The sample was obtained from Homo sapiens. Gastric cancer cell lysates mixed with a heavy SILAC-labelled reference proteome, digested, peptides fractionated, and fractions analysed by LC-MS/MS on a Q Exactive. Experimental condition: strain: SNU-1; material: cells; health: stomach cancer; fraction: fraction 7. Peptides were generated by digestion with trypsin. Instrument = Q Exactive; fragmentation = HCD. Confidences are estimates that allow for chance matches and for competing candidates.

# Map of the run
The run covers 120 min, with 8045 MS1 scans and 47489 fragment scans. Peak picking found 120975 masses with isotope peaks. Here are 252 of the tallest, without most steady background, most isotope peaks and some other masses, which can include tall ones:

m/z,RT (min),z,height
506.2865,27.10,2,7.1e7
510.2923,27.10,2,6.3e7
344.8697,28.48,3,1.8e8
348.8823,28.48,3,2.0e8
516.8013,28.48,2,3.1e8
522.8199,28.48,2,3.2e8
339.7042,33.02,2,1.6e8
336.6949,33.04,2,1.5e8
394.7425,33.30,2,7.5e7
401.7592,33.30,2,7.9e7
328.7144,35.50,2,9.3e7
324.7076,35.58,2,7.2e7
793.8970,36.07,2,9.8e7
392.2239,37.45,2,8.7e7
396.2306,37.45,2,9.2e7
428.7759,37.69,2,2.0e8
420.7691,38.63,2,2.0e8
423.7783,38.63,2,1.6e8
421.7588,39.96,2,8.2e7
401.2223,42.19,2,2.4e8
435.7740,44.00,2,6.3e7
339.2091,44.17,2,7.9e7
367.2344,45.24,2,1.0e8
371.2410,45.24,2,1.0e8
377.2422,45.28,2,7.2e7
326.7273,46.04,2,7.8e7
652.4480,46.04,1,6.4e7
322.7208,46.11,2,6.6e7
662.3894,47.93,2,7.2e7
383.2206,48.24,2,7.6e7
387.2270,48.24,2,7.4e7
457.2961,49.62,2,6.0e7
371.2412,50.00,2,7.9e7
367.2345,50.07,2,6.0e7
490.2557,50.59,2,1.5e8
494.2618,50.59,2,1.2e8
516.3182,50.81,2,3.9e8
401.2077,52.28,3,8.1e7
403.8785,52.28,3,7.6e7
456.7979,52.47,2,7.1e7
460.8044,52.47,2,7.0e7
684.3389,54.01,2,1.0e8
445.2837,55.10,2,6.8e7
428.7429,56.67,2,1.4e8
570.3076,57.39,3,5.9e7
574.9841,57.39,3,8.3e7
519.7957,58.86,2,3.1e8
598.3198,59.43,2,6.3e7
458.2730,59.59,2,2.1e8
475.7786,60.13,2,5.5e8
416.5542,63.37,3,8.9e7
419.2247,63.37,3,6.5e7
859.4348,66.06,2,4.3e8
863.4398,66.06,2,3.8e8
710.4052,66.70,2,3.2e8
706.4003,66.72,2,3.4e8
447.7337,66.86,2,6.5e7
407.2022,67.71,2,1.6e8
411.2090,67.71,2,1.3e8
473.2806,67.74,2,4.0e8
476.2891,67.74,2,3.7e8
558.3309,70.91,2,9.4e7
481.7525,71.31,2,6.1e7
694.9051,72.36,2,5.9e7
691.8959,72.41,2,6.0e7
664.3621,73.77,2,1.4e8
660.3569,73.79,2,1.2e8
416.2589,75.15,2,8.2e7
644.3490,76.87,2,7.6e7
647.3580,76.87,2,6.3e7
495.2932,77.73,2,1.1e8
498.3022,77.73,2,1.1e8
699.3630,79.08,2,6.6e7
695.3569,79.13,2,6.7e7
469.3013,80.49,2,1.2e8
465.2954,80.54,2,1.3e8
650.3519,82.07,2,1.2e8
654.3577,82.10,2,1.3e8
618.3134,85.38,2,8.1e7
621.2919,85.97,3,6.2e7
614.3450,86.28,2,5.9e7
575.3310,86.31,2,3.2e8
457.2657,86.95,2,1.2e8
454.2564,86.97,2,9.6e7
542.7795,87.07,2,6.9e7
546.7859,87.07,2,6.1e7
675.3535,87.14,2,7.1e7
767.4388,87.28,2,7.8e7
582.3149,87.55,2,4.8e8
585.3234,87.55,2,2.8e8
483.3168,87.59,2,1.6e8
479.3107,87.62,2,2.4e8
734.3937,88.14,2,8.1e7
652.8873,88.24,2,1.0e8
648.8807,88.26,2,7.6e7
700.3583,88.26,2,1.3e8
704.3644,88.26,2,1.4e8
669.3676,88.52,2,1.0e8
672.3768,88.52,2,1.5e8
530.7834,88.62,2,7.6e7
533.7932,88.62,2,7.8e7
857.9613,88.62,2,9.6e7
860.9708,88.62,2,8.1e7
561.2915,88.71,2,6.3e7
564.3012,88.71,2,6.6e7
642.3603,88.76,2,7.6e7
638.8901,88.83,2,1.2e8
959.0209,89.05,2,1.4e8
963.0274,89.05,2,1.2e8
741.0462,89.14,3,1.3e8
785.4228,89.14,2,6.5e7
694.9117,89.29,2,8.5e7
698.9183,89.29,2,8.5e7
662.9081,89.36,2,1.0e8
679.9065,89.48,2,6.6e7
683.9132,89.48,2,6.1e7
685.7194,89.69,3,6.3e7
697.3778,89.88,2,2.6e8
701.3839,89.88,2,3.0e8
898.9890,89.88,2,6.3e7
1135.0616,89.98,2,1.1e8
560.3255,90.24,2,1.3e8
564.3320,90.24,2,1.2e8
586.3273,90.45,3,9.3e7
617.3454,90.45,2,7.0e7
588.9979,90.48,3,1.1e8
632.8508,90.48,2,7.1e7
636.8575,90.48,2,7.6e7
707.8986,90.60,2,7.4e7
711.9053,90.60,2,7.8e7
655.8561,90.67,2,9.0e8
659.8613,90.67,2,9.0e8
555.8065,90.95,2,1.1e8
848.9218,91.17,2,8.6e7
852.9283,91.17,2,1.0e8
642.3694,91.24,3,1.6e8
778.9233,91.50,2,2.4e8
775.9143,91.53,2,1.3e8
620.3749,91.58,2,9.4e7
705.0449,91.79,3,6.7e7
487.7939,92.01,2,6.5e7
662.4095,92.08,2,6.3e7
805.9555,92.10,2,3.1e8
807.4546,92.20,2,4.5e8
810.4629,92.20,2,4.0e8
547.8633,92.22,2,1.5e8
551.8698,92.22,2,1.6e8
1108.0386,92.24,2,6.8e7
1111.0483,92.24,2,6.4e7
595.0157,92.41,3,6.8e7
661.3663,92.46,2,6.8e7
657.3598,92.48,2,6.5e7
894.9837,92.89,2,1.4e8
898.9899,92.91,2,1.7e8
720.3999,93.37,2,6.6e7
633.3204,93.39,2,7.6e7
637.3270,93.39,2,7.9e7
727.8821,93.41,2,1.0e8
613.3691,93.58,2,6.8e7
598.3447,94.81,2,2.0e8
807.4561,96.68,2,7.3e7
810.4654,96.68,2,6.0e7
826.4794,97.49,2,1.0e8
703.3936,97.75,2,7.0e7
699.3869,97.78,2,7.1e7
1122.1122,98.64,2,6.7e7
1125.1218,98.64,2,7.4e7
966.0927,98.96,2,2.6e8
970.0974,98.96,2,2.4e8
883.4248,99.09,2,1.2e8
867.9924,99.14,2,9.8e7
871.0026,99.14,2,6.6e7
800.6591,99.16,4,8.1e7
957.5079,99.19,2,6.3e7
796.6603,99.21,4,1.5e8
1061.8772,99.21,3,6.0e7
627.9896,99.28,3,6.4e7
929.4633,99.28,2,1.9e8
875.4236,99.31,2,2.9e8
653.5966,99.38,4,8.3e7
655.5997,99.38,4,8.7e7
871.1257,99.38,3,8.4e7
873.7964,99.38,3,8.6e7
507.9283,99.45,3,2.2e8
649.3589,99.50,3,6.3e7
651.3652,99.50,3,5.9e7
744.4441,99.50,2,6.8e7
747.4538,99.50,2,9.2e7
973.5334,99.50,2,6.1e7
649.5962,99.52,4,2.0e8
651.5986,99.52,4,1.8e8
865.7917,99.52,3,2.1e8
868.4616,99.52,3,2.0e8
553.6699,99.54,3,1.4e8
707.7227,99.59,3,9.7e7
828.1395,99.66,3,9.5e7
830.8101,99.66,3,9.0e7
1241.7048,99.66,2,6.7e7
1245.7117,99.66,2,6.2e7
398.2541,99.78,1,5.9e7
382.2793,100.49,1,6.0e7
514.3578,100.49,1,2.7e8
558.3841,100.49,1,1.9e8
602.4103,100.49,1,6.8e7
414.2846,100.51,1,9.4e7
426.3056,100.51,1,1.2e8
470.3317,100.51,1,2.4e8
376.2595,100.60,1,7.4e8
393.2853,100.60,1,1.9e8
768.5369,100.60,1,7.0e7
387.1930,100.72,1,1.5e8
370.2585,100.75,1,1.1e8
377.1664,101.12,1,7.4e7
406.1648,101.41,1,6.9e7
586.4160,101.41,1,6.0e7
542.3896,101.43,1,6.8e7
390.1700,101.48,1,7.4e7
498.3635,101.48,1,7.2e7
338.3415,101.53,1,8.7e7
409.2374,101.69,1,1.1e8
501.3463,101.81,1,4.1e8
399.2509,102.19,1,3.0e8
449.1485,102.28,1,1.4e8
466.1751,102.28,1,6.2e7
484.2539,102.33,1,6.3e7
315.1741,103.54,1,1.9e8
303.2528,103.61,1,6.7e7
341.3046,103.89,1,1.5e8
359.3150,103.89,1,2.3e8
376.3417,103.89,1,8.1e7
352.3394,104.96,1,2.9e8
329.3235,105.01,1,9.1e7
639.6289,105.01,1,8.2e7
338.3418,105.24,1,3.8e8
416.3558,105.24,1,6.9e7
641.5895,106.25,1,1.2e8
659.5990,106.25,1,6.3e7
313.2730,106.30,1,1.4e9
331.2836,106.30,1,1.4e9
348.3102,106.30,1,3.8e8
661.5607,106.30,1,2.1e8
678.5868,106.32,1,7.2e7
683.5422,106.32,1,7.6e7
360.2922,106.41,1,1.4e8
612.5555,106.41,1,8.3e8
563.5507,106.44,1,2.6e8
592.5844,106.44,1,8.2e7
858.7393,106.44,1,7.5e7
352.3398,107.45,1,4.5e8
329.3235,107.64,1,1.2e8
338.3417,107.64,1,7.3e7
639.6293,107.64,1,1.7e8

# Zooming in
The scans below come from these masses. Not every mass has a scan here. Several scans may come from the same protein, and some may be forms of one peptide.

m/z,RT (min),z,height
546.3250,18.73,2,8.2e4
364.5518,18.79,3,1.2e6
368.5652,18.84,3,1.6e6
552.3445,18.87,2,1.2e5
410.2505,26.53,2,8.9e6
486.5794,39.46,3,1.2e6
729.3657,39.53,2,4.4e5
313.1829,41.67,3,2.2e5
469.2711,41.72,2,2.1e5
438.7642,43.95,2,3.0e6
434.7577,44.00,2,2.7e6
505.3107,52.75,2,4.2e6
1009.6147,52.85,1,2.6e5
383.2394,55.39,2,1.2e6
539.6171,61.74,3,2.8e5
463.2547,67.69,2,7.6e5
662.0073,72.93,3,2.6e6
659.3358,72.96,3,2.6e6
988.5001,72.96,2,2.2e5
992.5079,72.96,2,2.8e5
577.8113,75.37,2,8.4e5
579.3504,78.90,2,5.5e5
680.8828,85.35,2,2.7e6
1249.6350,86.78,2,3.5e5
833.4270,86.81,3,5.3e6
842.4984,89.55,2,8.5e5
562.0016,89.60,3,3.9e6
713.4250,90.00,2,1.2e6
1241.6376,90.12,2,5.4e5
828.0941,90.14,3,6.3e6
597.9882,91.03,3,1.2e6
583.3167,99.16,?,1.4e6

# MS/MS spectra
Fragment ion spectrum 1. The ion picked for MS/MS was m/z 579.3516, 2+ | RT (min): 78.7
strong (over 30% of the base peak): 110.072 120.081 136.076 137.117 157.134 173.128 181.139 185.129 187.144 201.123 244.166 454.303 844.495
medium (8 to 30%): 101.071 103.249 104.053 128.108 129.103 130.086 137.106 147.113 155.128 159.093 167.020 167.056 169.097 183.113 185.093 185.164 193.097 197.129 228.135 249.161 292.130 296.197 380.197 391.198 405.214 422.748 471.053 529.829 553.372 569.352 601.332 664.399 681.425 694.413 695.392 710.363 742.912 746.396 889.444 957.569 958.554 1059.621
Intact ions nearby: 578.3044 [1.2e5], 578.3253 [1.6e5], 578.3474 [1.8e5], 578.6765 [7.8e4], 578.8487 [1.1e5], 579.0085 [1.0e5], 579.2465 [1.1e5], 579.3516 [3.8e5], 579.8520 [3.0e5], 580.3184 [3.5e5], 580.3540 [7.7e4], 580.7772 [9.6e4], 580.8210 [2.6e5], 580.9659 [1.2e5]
Top candidate: VTIYQVPLPK [99%]
Annotated peaks: 101.071 Q immonium, 129.103 y1-H2O, 130.086 y1-NH3, 136.076 Y immonium, 147.113 y1, 173.128 a2, 183.113 b2-H2O, 197.129 internal VP, 201.123 b2, 228.135 internal QV, 244.166 y2, 292.130 internal YQ, 296.197 b3-H2O, 391.198 internal YQV, 405.214 internal IYQ, 422.748 y7++, 454.303 y4, 553.372 y5, 664.399 y6-NH3, 681.425 y6, 844.495 y7, 957.569 y8

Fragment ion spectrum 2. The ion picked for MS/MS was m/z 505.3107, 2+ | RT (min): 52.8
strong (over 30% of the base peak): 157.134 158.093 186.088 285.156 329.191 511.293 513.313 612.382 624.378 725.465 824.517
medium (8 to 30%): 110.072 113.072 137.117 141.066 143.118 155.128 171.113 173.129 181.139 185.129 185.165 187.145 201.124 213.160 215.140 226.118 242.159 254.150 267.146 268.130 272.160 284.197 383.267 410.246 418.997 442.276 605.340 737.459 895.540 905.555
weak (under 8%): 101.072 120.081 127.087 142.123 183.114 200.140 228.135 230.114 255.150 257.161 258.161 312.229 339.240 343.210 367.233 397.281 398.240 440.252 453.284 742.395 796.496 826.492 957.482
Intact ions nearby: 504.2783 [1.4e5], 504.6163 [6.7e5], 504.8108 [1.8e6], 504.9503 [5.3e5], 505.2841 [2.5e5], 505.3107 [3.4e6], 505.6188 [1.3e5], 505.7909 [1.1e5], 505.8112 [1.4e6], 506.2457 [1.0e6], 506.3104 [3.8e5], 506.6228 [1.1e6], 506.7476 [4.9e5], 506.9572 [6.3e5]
Top candidate: NAVIVALSSK(+8) [99%]
Annotated peaks: 137.117 y1-H2O, 143.118 internal AV-CO, 155.128 y1, 157.134 internal AL-CO, 158.093 a2, 171.113 internal AV, 173.129 internal LS-CO, 183.114 internal LS-H2O, 185.129 internal AL, 185.165 internal VI-CO, 186.088 b2, 201.124 internal LS, 213.160 internal VI, 242.159 y2, 254.150 internal ALS-H2O, 257.161 y5++, 267.146 b3-H2O, 268.130 b3-NH3, 272.160 internal ALS, 284.197 internal AVI, 285.156 b3, 312.229 internal VIV, 329.191 y3, 383.267 internal AVIV, 397.281 internal IVAL, 398.240 b4, 442.276 y4, 513.313 y5, 612.382 y6, 725.465 y7

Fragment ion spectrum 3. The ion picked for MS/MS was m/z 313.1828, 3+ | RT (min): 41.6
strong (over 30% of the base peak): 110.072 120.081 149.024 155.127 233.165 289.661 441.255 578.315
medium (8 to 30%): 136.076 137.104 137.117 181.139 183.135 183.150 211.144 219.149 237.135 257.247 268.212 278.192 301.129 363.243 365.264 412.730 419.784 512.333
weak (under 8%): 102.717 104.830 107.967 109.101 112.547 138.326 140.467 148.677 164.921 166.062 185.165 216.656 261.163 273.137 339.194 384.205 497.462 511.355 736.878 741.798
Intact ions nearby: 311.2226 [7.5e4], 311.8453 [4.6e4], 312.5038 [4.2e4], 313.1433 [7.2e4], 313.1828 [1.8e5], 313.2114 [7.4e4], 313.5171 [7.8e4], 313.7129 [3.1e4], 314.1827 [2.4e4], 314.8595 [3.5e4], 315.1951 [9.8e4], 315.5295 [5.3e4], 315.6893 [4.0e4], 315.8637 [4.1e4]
Top candidate: IFVHYPR(+6) [99%]
Annotated peaks: 110.072 H immonium, 120.081 F immonium, 136.076 Y immonium, 181.139 y1, 233.165 a2, 237.135 internal VH, 261.163 b2, 273.137 internal HY-CO, 278.192 y2, 289.661 y4++, 301.129 internal HY, 339.194 y5++, 384.205 internal FVH, 412.730 y6++, 441.255 y3, 578.315 y4

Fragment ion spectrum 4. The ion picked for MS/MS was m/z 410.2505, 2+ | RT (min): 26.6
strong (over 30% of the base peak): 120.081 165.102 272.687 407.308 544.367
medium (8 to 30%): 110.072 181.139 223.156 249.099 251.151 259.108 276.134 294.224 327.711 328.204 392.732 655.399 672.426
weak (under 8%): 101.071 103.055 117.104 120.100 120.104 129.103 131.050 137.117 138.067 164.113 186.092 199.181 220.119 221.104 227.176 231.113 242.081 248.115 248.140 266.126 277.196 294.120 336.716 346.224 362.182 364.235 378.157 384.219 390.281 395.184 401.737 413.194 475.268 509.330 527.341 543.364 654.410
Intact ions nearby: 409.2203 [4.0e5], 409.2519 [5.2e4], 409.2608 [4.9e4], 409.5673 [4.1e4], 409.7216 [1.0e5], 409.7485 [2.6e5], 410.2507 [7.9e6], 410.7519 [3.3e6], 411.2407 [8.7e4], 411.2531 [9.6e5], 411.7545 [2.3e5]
Top candidate: not identified

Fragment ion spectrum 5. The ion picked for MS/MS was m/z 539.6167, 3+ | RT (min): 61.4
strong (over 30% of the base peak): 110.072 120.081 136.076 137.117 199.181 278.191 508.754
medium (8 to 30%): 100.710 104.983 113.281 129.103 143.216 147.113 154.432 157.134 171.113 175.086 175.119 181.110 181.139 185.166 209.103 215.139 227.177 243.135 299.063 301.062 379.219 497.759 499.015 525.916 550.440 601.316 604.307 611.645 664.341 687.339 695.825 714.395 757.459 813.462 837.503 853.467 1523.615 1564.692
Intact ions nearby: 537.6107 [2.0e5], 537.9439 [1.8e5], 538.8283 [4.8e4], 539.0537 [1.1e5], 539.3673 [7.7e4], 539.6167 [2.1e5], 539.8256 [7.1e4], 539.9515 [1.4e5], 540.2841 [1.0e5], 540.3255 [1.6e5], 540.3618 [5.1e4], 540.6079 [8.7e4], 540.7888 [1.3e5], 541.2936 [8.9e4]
Top candidate: LINANMM(ox)VLGHEPR(+6) [45%]; alternatively LINANM(ox)MVLGHEPR(+6) [40%]
Annotated peaks (top candidate): 110.072 H immonium, 181.139 y1, 199.181 a2, 227.177 b2, 278.191 y2, 601.316 y5, 695.825 y12++, 714.395 y6, 813.462 y7

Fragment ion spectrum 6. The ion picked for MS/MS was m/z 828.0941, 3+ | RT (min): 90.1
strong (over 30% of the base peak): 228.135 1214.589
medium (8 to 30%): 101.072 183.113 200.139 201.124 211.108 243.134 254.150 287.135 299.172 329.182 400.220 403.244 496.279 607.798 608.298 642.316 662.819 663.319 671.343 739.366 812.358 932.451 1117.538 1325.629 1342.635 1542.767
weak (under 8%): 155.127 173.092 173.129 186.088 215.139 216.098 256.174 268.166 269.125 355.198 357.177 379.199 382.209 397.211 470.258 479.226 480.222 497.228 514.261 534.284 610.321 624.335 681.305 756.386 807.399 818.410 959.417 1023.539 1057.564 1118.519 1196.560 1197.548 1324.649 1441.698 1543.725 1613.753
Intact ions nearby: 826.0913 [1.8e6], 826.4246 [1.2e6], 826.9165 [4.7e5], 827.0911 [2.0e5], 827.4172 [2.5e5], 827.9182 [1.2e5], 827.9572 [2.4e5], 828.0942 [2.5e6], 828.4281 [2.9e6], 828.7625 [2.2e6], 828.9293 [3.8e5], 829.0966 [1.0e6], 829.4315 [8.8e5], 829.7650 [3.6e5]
Top candidate: LNATNIELATVQPGQNFHMFTK(+8) [99%]
Annotated peaks: 101.072 Q immonium, 155.127 y1, 173.092 internal AT, 173.129 internal TV-CO, 183.113 internal TV-H2O, 186.088 internal NA, 200.139 a2, 201.124 internal TV, 211.108 b2-NH3, 215.139 internal IE-CO, 216.098 internal TN, 228.135 b2, 243.134 internal IE, 256.174 y2, 269.125 internal NAT-H2O, 287.135 internal NAT, 299.172 b3, 329.182 internal TNI, 357.177 internal NIE, 382.209 b4-H2O, 400.220 b4, 403.244 y3, 470.258 internal NIEL, 514.261 b5, 534.284 y4, 607.798 y10++, 608.298 y10++ isotope, 610.321 b6-NH3, 662.819 y11-H2O++, 663.319 y11-NH3++, 671.343 y5, 739.366 b7-NH3, 756.386 b7, 807.399 y14++, 818.410 y6, 932.451 y7, 1023.539 b10-H2O, 1117.538 y9, 1197.548 y10-NH3, 1214.589 y10, 1324.649 y11-H2O, 1325.629 y11-NH3, 1342.635 y11, 1441.698 y12, 1542.767 y13

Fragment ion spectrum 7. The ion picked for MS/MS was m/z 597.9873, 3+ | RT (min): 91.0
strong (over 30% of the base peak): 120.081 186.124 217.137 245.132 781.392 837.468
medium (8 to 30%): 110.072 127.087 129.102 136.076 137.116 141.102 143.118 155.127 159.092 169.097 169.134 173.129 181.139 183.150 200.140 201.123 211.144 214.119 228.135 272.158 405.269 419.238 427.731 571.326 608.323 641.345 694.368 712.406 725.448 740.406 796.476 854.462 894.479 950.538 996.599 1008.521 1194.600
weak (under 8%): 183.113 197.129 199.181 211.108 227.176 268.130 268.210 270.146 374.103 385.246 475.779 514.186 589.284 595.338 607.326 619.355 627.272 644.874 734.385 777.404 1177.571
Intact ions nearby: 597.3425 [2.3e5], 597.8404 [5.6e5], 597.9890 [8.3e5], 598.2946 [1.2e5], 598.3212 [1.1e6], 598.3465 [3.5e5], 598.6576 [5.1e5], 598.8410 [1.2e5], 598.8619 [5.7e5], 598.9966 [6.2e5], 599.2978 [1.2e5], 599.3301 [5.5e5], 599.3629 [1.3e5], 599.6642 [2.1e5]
Top candidate: NVTGILWNLSSSDHLK(+8) [99%]
Annotated peaks: 110.072 H immonium, 137.116 y1-H2O, 155.127 y1, 159.092 W immonium, 186.124 a2, 214.119 b2, 268.210 y2, 385.246 internal TGIL, 405.269 y3, 589.284 y10-NH3++, 607.326 y5, 694.368 y6, 781.392 y7, 894.479 y8, 1008.521 y9, 1177.571 y10-NH3, 1194.600 y10

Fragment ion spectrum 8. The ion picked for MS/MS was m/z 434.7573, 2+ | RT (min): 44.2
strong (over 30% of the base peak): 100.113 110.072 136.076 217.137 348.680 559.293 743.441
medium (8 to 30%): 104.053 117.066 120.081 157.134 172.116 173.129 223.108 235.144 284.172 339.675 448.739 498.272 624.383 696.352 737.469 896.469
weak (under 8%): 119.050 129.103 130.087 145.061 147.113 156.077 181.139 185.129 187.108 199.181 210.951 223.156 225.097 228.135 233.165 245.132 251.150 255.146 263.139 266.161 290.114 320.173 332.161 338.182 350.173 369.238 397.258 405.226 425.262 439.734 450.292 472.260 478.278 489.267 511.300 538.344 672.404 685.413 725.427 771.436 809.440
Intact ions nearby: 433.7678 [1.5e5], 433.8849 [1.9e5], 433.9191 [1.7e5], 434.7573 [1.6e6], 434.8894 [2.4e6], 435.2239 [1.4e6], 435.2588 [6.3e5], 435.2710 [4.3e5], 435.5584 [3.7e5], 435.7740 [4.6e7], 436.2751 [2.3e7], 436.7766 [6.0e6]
Top candidate: MLLNLHK [99%]
Annotated peaks: 104.053 M immonium, 110.072 H immonium, 129.103 y1-H2O, 130.087 y1-NH3, 147.113 y1, 217.137 a2, 245.132 b2, 266.161 y2-H2O, 284.172 y2, 369.238 y6++, 397.258 y3, 472.260 b4, 478.278 internal LNLH, 511.300 y4, 624.383 y5, 737.469 y6

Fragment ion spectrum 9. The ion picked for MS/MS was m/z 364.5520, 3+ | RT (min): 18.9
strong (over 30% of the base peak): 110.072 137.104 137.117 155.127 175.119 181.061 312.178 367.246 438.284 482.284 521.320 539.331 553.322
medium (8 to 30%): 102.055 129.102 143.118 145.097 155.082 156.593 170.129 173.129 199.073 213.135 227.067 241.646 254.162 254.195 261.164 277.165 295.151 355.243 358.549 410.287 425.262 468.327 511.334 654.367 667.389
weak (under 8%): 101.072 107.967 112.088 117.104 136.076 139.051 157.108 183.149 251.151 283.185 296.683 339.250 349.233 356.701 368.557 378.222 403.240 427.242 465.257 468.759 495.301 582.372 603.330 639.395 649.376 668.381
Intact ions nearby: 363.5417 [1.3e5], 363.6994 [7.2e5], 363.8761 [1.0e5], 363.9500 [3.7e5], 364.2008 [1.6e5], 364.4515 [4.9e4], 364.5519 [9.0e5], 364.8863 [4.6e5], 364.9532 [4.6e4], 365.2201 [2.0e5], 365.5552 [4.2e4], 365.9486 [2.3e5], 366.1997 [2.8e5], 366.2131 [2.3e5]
Top candidate: RPIATAGLHR [99%]
Annotated peaks: 110.072 H immonium, 112.088 R-NH3 immonium, 156.593 y2++, 157.108 y1-H2O, 175.119 y1, 213.135 y3++, 241.646 y4++, 251.151 internal LH, 254.162 b2, 261.164 b5-H2O++, 277.165 y5++, 295.151 y2-NH3, 296.683 b6-H2O++, 312.178 y2, 339.250 a3, 349.233 b3-H2O, 358.549 precursor-H2O+++, 367.246 b3, 410.287 a4, 425.262 y3, 438.284 b4, 465.257 y4-NH3, 482.284 y4, 511.334 a5, 521.320 b5-H2O, 539.331 b5, 553.322 y5, 639.395 a7, 649.376 b7-H2O, 654.367 y6, 667.389 b7

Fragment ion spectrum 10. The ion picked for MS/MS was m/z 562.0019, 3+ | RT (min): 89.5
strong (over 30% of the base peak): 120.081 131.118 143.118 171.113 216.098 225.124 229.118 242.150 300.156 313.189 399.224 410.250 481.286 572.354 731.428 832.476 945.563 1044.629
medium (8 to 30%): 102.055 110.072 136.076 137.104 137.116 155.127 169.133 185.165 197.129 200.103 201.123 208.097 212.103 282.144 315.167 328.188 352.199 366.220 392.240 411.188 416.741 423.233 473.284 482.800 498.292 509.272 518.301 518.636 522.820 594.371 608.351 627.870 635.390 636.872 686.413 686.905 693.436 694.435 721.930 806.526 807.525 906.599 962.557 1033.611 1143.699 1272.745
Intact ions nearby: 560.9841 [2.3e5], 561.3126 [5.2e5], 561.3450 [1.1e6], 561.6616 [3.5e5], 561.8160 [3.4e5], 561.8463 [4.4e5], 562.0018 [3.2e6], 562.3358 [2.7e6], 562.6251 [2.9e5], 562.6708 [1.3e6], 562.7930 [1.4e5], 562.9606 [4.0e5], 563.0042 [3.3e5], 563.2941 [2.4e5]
Top candidate: LQAVEVVITHLAPGTK(+8) [99%]
Annotated peaks: 102.055 E immonium, 110.072 H immonium, 137.116 y1-H2O, 143.118 internal AV-CO, 155.127 y1, 171.113 internal AV, 200.103 internal QA, 201.123 internal VE-CO, 225.124 b2-NH3, 229.118 internal VE, 242.150 b2, 282.144 internal AVE-H2O, 300.156 internal AVE, 313.189 b3, 328.188 internal VEV, 352.199 internal ITH, 366.220 y7++, 392.240 y4-H2O, 399.224 internal AVEV, 410.250 y4, 416.741 y8++, 423.233 internal THLA, 473.284 y9++, 481.286 y5, 522.820 y10++, 572.354 y11++, 594.371 y6, 627.870 y12-H2O++, 636.872 y12++, 686.413 b13++, 721.930 y14++, 731.428 y7, 832.476 y8, 945.563 y9, 1044.629 y10, 1143.699 y11, 1272.745 y12

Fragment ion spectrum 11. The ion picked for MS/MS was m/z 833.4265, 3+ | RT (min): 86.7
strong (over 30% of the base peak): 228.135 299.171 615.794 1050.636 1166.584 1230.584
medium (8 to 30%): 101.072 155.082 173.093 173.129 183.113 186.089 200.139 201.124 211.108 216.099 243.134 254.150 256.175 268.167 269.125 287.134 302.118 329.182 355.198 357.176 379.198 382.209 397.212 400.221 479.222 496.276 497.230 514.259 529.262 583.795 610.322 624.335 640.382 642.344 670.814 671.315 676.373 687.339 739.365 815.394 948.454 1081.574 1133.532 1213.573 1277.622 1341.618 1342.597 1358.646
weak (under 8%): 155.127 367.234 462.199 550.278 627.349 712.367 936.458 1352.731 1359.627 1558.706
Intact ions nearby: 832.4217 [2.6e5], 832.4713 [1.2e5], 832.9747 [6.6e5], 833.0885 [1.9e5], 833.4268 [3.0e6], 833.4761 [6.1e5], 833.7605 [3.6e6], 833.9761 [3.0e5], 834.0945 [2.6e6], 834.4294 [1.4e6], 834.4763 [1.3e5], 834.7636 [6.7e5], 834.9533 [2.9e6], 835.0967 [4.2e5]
Against scan 6, this peptide measures about 16.00 Da heavier. Shared peaks include scan 6's b2, b3, b4, b5, y1 and y2. Moved by the same mass: that scan's y4 to 550.278, y5 to 687.339, y7 to 948.454, y9 to 1133.532, y10 to 1230.584.
Top candidate: LNATNIELATVQPGQNFHM(ox)FTK(+8) [99%]
Annotated peaks: 101.072 Q immonium, 155.082 internal PG, 155.127 y1, 173.093 internal AT, 173.129 internal TV-CO, 183.113 internal TV-H2O, 186.089 internal NA, 200.139 a2, 201.124 internal TV, 211.108 b2-NH3, 216.099 internal TN, 228.135 b2, 243.134 internal IE, 256.175 y2, 269.125 internal NAT-H2O, 287.134 internal NAT, 299.171 b3, 329.182 internal TNI, 357.176 internal NIE, 382.209 b4-H2O, 400.221 b4, 497.230 b5-NH3, 514.259 b5, 550.278 y4, 583.795 y10-CH4SO++, 610.322 b6-NH3, 615.794 y10++, 627.349 b6, 670.814 y11-H2O++, 671.315 y11-NH3++, 687.339 y5, 739.365 b7-NH3, 815.394 y14++, 936.458 y16++, 948.454 y7, 1133.532 y9, 1166.584 y10-CH4SO, 1213.573 y10-NH3, 1230.584 y10, 1341.618 y11-NH3, 1358.646 y11

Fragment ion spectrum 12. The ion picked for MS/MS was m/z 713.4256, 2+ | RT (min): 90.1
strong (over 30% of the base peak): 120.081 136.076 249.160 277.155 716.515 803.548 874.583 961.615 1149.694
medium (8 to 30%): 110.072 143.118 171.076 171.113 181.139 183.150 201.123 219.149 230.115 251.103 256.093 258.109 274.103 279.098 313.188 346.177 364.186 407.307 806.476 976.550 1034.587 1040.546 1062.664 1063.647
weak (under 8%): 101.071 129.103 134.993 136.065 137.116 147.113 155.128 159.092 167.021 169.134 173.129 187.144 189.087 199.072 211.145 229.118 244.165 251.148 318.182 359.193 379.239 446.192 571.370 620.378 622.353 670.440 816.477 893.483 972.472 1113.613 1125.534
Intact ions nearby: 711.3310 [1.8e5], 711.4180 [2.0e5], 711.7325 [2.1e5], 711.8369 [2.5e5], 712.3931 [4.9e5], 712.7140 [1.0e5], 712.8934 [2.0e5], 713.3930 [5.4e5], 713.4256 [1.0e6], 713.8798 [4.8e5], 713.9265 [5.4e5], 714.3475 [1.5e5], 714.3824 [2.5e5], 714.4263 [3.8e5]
Top candidate: LYSTSASPLVLLR(+6) [99%]
Annotated peaks: 136.076 Y immonium, 171.076 internal ST-H2O, 181.139 y1, 183.150 internal PL-CO, 189.087 internal ST, 211.145 internal PL, 249.160 a2, 251.103 internal YS, 277.155 b2, 346.177 b3-H2O, 364.186 b3, 407.307 y3, 716.515 y6, 803.548 y7, 874.583 y8, 961.615 y9, 1062.664 y10, 1149.694 y11

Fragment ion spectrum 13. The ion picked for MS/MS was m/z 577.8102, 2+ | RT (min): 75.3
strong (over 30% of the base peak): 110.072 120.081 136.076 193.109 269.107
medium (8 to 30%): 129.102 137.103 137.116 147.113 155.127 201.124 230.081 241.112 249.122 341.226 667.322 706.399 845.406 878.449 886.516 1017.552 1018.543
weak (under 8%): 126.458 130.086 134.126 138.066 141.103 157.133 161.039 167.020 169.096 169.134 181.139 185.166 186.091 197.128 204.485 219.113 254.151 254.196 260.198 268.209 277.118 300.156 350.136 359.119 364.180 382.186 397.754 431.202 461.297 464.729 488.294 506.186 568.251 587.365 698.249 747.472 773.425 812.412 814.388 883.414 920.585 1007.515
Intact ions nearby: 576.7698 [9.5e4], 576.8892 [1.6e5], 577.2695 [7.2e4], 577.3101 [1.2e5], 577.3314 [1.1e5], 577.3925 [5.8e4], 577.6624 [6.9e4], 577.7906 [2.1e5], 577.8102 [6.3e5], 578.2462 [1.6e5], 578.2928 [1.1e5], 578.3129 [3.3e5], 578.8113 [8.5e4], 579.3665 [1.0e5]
Top candidate: HMLADVFSVK(+8) [99%]
Annotated peaks: 110.072 H immonium, 120.081 F immonium, 137.116 y1-H2O, 155.127 y1, 241.112 a2, 254.196 y2, 269.107 b2, 300.156 internal LAD, 341.226 y3, 364.180 b3-H2O, 382.186 b3, 488.294 y4, 568.251 b5, 587.365 y5, 667.322 b6, 773.425 y7, 814.388 b7, 883.414 b8-H2O, 886.516 y8, 1017.552 y9

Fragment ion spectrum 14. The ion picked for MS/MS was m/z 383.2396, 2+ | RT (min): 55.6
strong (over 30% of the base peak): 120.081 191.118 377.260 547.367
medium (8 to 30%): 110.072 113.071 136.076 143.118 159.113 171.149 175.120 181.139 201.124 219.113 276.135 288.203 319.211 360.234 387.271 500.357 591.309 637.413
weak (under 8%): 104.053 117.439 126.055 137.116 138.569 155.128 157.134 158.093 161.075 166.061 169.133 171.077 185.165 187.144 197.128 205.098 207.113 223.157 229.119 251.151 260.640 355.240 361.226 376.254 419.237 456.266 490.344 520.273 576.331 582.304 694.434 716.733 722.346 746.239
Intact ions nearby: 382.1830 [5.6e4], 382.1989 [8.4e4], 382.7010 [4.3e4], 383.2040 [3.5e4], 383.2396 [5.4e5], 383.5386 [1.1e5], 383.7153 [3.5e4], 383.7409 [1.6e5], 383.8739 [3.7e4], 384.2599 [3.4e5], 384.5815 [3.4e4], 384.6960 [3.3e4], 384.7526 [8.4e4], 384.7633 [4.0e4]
Top candidate: AFGIPVR(+6) [99%]
Annotated peaks: 120.081 F immonium, 169.133 internal PV-CO, 181.139 y1, 191.118 a2, 197.128 internal PV, 205.098 internal FG, 219.113 b2, 276.135 b3, 360.234 y3-NH3, 377.260 y3, 490.344 y4, 547.367 y5, 694.434 y6

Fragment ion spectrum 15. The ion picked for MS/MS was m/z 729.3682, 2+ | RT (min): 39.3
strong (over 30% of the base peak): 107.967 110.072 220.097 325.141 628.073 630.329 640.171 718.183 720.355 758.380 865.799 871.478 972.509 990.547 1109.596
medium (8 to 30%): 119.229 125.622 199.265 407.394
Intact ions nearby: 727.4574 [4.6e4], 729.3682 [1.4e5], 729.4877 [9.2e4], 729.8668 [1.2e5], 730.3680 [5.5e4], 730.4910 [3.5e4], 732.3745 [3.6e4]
Top candidate: GQYHTLQAGFSSR(+6) [90%]
Annotated peaks: 110.072 H immonium, 630.329 y6, 720.355 precursor-H2O++, 758.380 y7, 871.478 y8, 972.509 y9, 1109.596 y10

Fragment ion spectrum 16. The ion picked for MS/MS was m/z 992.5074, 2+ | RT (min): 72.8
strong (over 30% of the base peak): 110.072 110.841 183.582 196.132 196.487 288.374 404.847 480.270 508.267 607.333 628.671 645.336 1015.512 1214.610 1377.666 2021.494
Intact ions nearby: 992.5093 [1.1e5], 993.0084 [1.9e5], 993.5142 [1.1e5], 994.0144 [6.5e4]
Top candidate: LWAHVYAGAPVSSPEYTK(+8) [90%]
Annotated peaks: 110.072 H immonium, 480.270 a4, 508.267 b4, 607.333 b5, 645.336 y5, 1015.512 y9, 1214.610 y12, 1377.666 y13

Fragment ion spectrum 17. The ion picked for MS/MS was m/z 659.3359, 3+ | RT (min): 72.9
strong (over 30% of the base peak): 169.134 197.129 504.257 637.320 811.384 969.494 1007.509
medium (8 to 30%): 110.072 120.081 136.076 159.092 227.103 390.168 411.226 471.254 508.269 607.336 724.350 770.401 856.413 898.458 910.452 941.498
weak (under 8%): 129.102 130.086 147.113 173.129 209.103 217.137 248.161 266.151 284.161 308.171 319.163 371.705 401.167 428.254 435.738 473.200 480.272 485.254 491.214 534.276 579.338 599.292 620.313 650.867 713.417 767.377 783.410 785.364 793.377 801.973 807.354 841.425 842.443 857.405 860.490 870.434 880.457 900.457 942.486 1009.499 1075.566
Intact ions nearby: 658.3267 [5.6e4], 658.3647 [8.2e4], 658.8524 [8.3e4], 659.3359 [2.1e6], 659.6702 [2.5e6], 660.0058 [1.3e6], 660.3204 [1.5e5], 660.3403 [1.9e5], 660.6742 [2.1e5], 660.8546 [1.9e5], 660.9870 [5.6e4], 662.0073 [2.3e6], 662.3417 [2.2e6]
Compared with scan 16, the neutral mass is about 8.01 Da lighter. Recurring here: scan 16's b4 and b5. Shifted by that mass: that scan's y5 to 637.320, y9 to 1007.509.
Top candidate: LWAHVYAGAPVSSPEYTK [99%]
Annotated peaks: 110.072 H immonium, 129.102 y1-H2O, 130.086 y1-NH3, 136.076 Y immonium, 147.113 y1, 159.092 W immonium, 169.134 internal PV-CO, 197.129 internal PV, 209.103 internal AH, 227.103 internal PE, 248.161 y2, 266.151 internal PVS-H2O, 284.161 internal PVS, 308.171 internal AHV, 319.163 y5++, 390.168 internal PEY, 401.167 internal SSPE, 411.226 y3, 480.272 a4, 485.254 b9++, 491.214 internal PEYT, 504.257 y9++, 508.269 b4, 579.338 a5, 607.336 b5, 637.320 y5, 724.350 y6, 770.401 b6, 793.377 y7-H2O, 811.384 y7, 898.458 b8, 910.452 y8, 941.498 a9, 969.494 b9, 1007.509 y9

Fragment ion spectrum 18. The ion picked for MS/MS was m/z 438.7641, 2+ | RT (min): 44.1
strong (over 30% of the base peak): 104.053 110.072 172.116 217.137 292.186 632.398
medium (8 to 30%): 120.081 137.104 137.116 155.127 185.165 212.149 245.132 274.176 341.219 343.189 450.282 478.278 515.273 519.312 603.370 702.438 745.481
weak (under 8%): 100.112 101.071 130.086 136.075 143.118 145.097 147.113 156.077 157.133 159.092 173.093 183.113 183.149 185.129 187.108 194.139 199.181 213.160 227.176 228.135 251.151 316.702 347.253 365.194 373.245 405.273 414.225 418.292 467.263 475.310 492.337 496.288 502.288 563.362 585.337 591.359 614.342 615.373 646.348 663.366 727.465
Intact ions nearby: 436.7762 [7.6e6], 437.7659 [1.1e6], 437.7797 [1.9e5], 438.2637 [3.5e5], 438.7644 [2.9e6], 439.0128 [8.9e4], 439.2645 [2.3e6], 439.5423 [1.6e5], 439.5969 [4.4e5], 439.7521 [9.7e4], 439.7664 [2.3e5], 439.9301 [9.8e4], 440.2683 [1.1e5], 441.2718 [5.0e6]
Against scan 8, the neutral mass is about 8.01 Da heavier. The peaks in common include scan 8's b2. Shifted by that mass: that scan's y1 to 155.127, y2 to 292.186, y3 to 405.273, y4 to 519.312, y5 to 632.398.
Top candidate: MLLNLHK(+8) [99%]
Annotated peaks: 104.053 M immonium, 110.072 H immonium, 137.116 y1-H2O, 155.127 y1, 199.181 internal LL-CO, 217.137 a2, 227.176 internal LL, 228.135 internal LN, 245.132 b2, 251.151 internal LH, 274.176 y2-H2O, 292.186 y2, 316.702 y5++, 341.219 internal LLN, 365.194 internal NLH, 373.245 y6++, 405.273 y3, 478.278 internal LNLH, 502.288 y4-NH3, 519.312 y4, 585.337 b5, 615.373 y5-NH3, 632.398 y5, 745.481 y6

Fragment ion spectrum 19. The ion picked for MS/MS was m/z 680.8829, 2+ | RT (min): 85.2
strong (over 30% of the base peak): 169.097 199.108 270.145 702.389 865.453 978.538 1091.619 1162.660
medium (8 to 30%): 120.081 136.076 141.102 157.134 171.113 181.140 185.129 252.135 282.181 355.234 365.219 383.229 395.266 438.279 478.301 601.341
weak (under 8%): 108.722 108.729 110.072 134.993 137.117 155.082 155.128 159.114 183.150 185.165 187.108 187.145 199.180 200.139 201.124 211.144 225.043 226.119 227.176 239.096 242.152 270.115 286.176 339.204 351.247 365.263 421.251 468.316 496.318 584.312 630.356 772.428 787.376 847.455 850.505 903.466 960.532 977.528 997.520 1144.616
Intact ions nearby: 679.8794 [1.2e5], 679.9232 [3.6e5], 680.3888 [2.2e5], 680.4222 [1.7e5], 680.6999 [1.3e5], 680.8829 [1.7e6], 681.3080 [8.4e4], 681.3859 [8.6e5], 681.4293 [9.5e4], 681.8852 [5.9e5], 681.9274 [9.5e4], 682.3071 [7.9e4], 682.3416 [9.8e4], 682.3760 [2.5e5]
Top candidate: TPAILYTYSGLR(+6) [99%]
Annotated peaks: 136.076 Y immonium, 141.102 internal PA-CO, 157.134 internal AI-CO, 169.097 internal PA, 171.113 a2, 181.140 y1, 185.129 internal AI, 199.108 b2, 199.180 internal IL-CO, 227.176 internal IL, 242.152 a3, 252.135 b3-H2O, 270.145 b3, 282.181 internal PAI, 351.247 y3, 355.234 a4, 365.219 b4-H2O, 383.229 b4, 395.266 internal PAIL, 421.251 y4-NH3, 438.279 y4, 468.316 a5, 478.301 b5-H2O, 496.318 b5, 584.312 y5-NH3, 601.341 y5, 630.356 y11++, 702.389 y6, 865.453 y7, 960.532 y8-H2O, 978.538 y8, 1091.619 y9, 1162.660 y10

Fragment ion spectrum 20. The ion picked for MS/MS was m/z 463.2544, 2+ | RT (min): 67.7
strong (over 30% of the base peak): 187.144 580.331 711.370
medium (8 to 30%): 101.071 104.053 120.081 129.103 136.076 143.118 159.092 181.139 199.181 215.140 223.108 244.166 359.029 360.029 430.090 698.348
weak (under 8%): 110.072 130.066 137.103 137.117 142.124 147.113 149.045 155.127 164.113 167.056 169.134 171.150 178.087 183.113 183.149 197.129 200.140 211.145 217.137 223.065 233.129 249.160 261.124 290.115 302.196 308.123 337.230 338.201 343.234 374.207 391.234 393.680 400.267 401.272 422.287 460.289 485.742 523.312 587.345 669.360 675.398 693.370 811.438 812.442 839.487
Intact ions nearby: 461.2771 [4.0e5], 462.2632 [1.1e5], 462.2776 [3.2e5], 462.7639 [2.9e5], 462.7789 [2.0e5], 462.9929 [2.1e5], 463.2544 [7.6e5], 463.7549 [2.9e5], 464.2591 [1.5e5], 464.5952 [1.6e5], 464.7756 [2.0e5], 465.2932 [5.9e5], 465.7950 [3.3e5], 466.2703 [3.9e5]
Top candidate: TLMGWGVR(+6) [99%]
Annotated peaks: 104.053 M immonium, 159.092 W immonium, 164.113 y1-NH3, 181.139 y1, 187.144 a2, 197.129 b2-H2O, 215.140 b2, 337.230 y3, 523.312 y4, 580.331 y5, 711.370 y6

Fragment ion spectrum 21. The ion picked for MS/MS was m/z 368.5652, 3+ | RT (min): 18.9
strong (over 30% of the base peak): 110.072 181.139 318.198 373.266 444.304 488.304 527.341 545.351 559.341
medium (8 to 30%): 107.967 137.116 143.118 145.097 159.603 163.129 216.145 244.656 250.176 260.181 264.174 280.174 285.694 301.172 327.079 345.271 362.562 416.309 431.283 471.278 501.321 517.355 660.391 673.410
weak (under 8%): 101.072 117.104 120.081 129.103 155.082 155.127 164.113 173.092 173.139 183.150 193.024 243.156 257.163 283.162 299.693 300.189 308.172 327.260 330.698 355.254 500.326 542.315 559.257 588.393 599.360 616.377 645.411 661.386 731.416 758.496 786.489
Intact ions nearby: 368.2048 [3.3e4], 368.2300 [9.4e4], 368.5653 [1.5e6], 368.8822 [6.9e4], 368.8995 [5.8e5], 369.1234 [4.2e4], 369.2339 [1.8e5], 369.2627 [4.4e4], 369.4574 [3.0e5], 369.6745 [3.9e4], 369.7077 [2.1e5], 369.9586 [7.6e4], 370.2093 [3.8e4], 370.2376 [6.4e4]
Top candidate: R(+6)PIATAGLHR(+6) [99%]
Annotated peaks: 110.072 H immonium, 145.097 internal AT-CO, 155.082 internal AT-H2O, 159.603 y2++, 163.129 y1-H2O, 164.113 y1-NH3, 173.092 internal AT, 181.139 y1, 216.145 y3++, 243.156 b2-NH3, 244.656 y4++, 260.181 b2, 264.174 b5-H2O++, 280.174 y5++, 299.693 b6-H2O++, 300.189 y2-H2O, 301.172 y2-NH3, 308.172 internal GLH, 318.198 y2, 330.698 y6++, 345.271 a3, 355.254 b3-H2O, 362.562 precursor-H2O+++, 373.266 b3, 416.309 a4, 431.283 y3, 444.304 b4, 488.304 y4, 517.355 a5, 527.341 b5-H2O, 542.315 y5-NH3, 545.351 b5, 559.341 y5, 599.360 b6-NH3, 645.411 a7, 660.391 y6, 673.410 b7, 758.496 a8, 786.489 b8

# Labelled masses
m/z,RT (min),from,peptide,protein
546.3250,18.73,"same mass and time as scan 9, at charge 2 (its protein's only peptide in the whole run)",RPIATAGLHR,NDUFC2 (or a close relative) (rests on one peptide)
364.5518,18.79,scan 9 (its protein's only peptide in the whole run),RPIATAGLHR,NDUFC2 (or a close relative) (rests on one peptide)
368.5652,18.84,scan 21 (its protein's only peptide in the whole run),R(+6)PIATAGLHR(+6),NDUFC2 (or a close relative) (rests on one peptide)
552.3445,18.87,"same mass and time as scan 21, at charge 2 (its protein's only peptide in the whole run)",R(+6)PIATAGLHR(+6),NDUFC2 (or a close relative) (rests on one peptide)
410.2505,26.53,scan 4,no label,-
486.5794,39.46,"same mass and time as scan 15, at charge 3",GQYHTLQAGFSSR(+6),PKP3
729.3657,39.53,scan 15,GQYHTLQAGFSSR(+6),PKP3
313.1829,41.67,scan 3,IFVHYPR(+6),ECSIT
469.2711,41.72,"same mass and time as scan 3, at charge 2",IFVHYPR(+6),ECSIT
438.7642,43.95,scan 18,MLLNLHK(+8),PSMD14
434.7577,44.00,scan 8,MLLNLHK,PSMD14
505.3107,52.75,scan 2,NAVIVALSSK(+8),UBE2K
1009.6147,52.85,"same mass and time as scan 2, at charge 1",NAVIVALSSK(+8),UBE2K
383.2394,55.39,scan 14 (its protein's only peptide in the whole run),AFGIPVR(+6),CDK5 (rests on one peptide)
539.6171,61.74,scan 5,LINANMM(ox)VLGHEPR(+6) (site uncertain),PSMD14
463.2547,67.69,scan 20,TLMGWGVR(+6),ATG7
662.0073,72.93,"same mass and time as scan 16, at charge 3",LWAHVYAGAPVSSPEYTK(+8),UBE2K
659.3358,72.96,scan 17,LWAHVYAGAPVSSPEYTK,UBE2K
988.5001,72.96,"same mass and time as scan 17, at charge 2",LWAHVYAGAPVSSPEYTK,UBE2K
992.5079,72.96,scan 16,LWAHVYAGAPVSSPEYTK(+8),UBE2K
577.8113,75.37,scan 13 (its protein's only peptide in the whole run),HMLADVFSVK(+8),TSNAX (rests on one peptide)
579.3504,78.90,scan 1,VTIYQVPLPK,ECSIT
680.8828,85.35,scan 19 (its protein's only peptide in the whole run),TPAILYTYSGLR(+6),CPSF7 (rests on one peptide)
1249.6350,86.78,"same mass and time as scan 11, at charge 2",LNATNIELATVQPGQNFHM(ox)FTK(+8),PSMA5
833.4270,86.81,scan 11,LNATNIELATVQPGQNFHM(ox)FTK(+8),PSMA5
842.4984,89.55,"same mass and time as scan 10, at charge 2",LQAVEVVITHLAPGTK(+8),CARHSP1
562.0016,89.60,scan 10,LQAVEVVITHLAPGTK(+8),CARHSP1
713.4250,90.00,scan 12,LYSTSASPLVLLR(+6),COQ6
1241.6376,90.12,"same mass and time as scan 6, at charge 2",LNATNIELATVQPGQNFHMFTK(+8),PSMA5
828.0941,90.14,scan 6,LNATNIELATVQPGQNFHMFTK(+8),PSMA5
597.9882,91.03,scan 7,NVTGILWNLSSSDHLK(+8),PKP3
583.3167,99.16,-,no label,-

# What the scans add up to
- Scans 1 and 3: 2 peptides of Evolutionarily conserved signaling intermediate in Toll pathway, mitochondrial (ECSIT, Q9BQ95). These scans cover residues 150-156 and 242-251 of its 431 residues.
- Scans 2, 16 and 17: 2 peptides of Ubiquitin-conjugating enzyme E2 K (UBE2K, P61086). These scans cover residues 147-164 and 177-186 of its 200 residues.
- Scans 5, 8 and 18: 2 peptides of 26S proteasome non-ATPase regulatory subunit 14 (PSMD14, O00487). These scans cover residues 162-175 and 216-222 of its 310 residues.
- Scans 7 and 15: 2 peptides of Plakophilin-3 (PKP3, Q9Y446). These scans cover residues 82-94 and 422-437 of its 797 residues.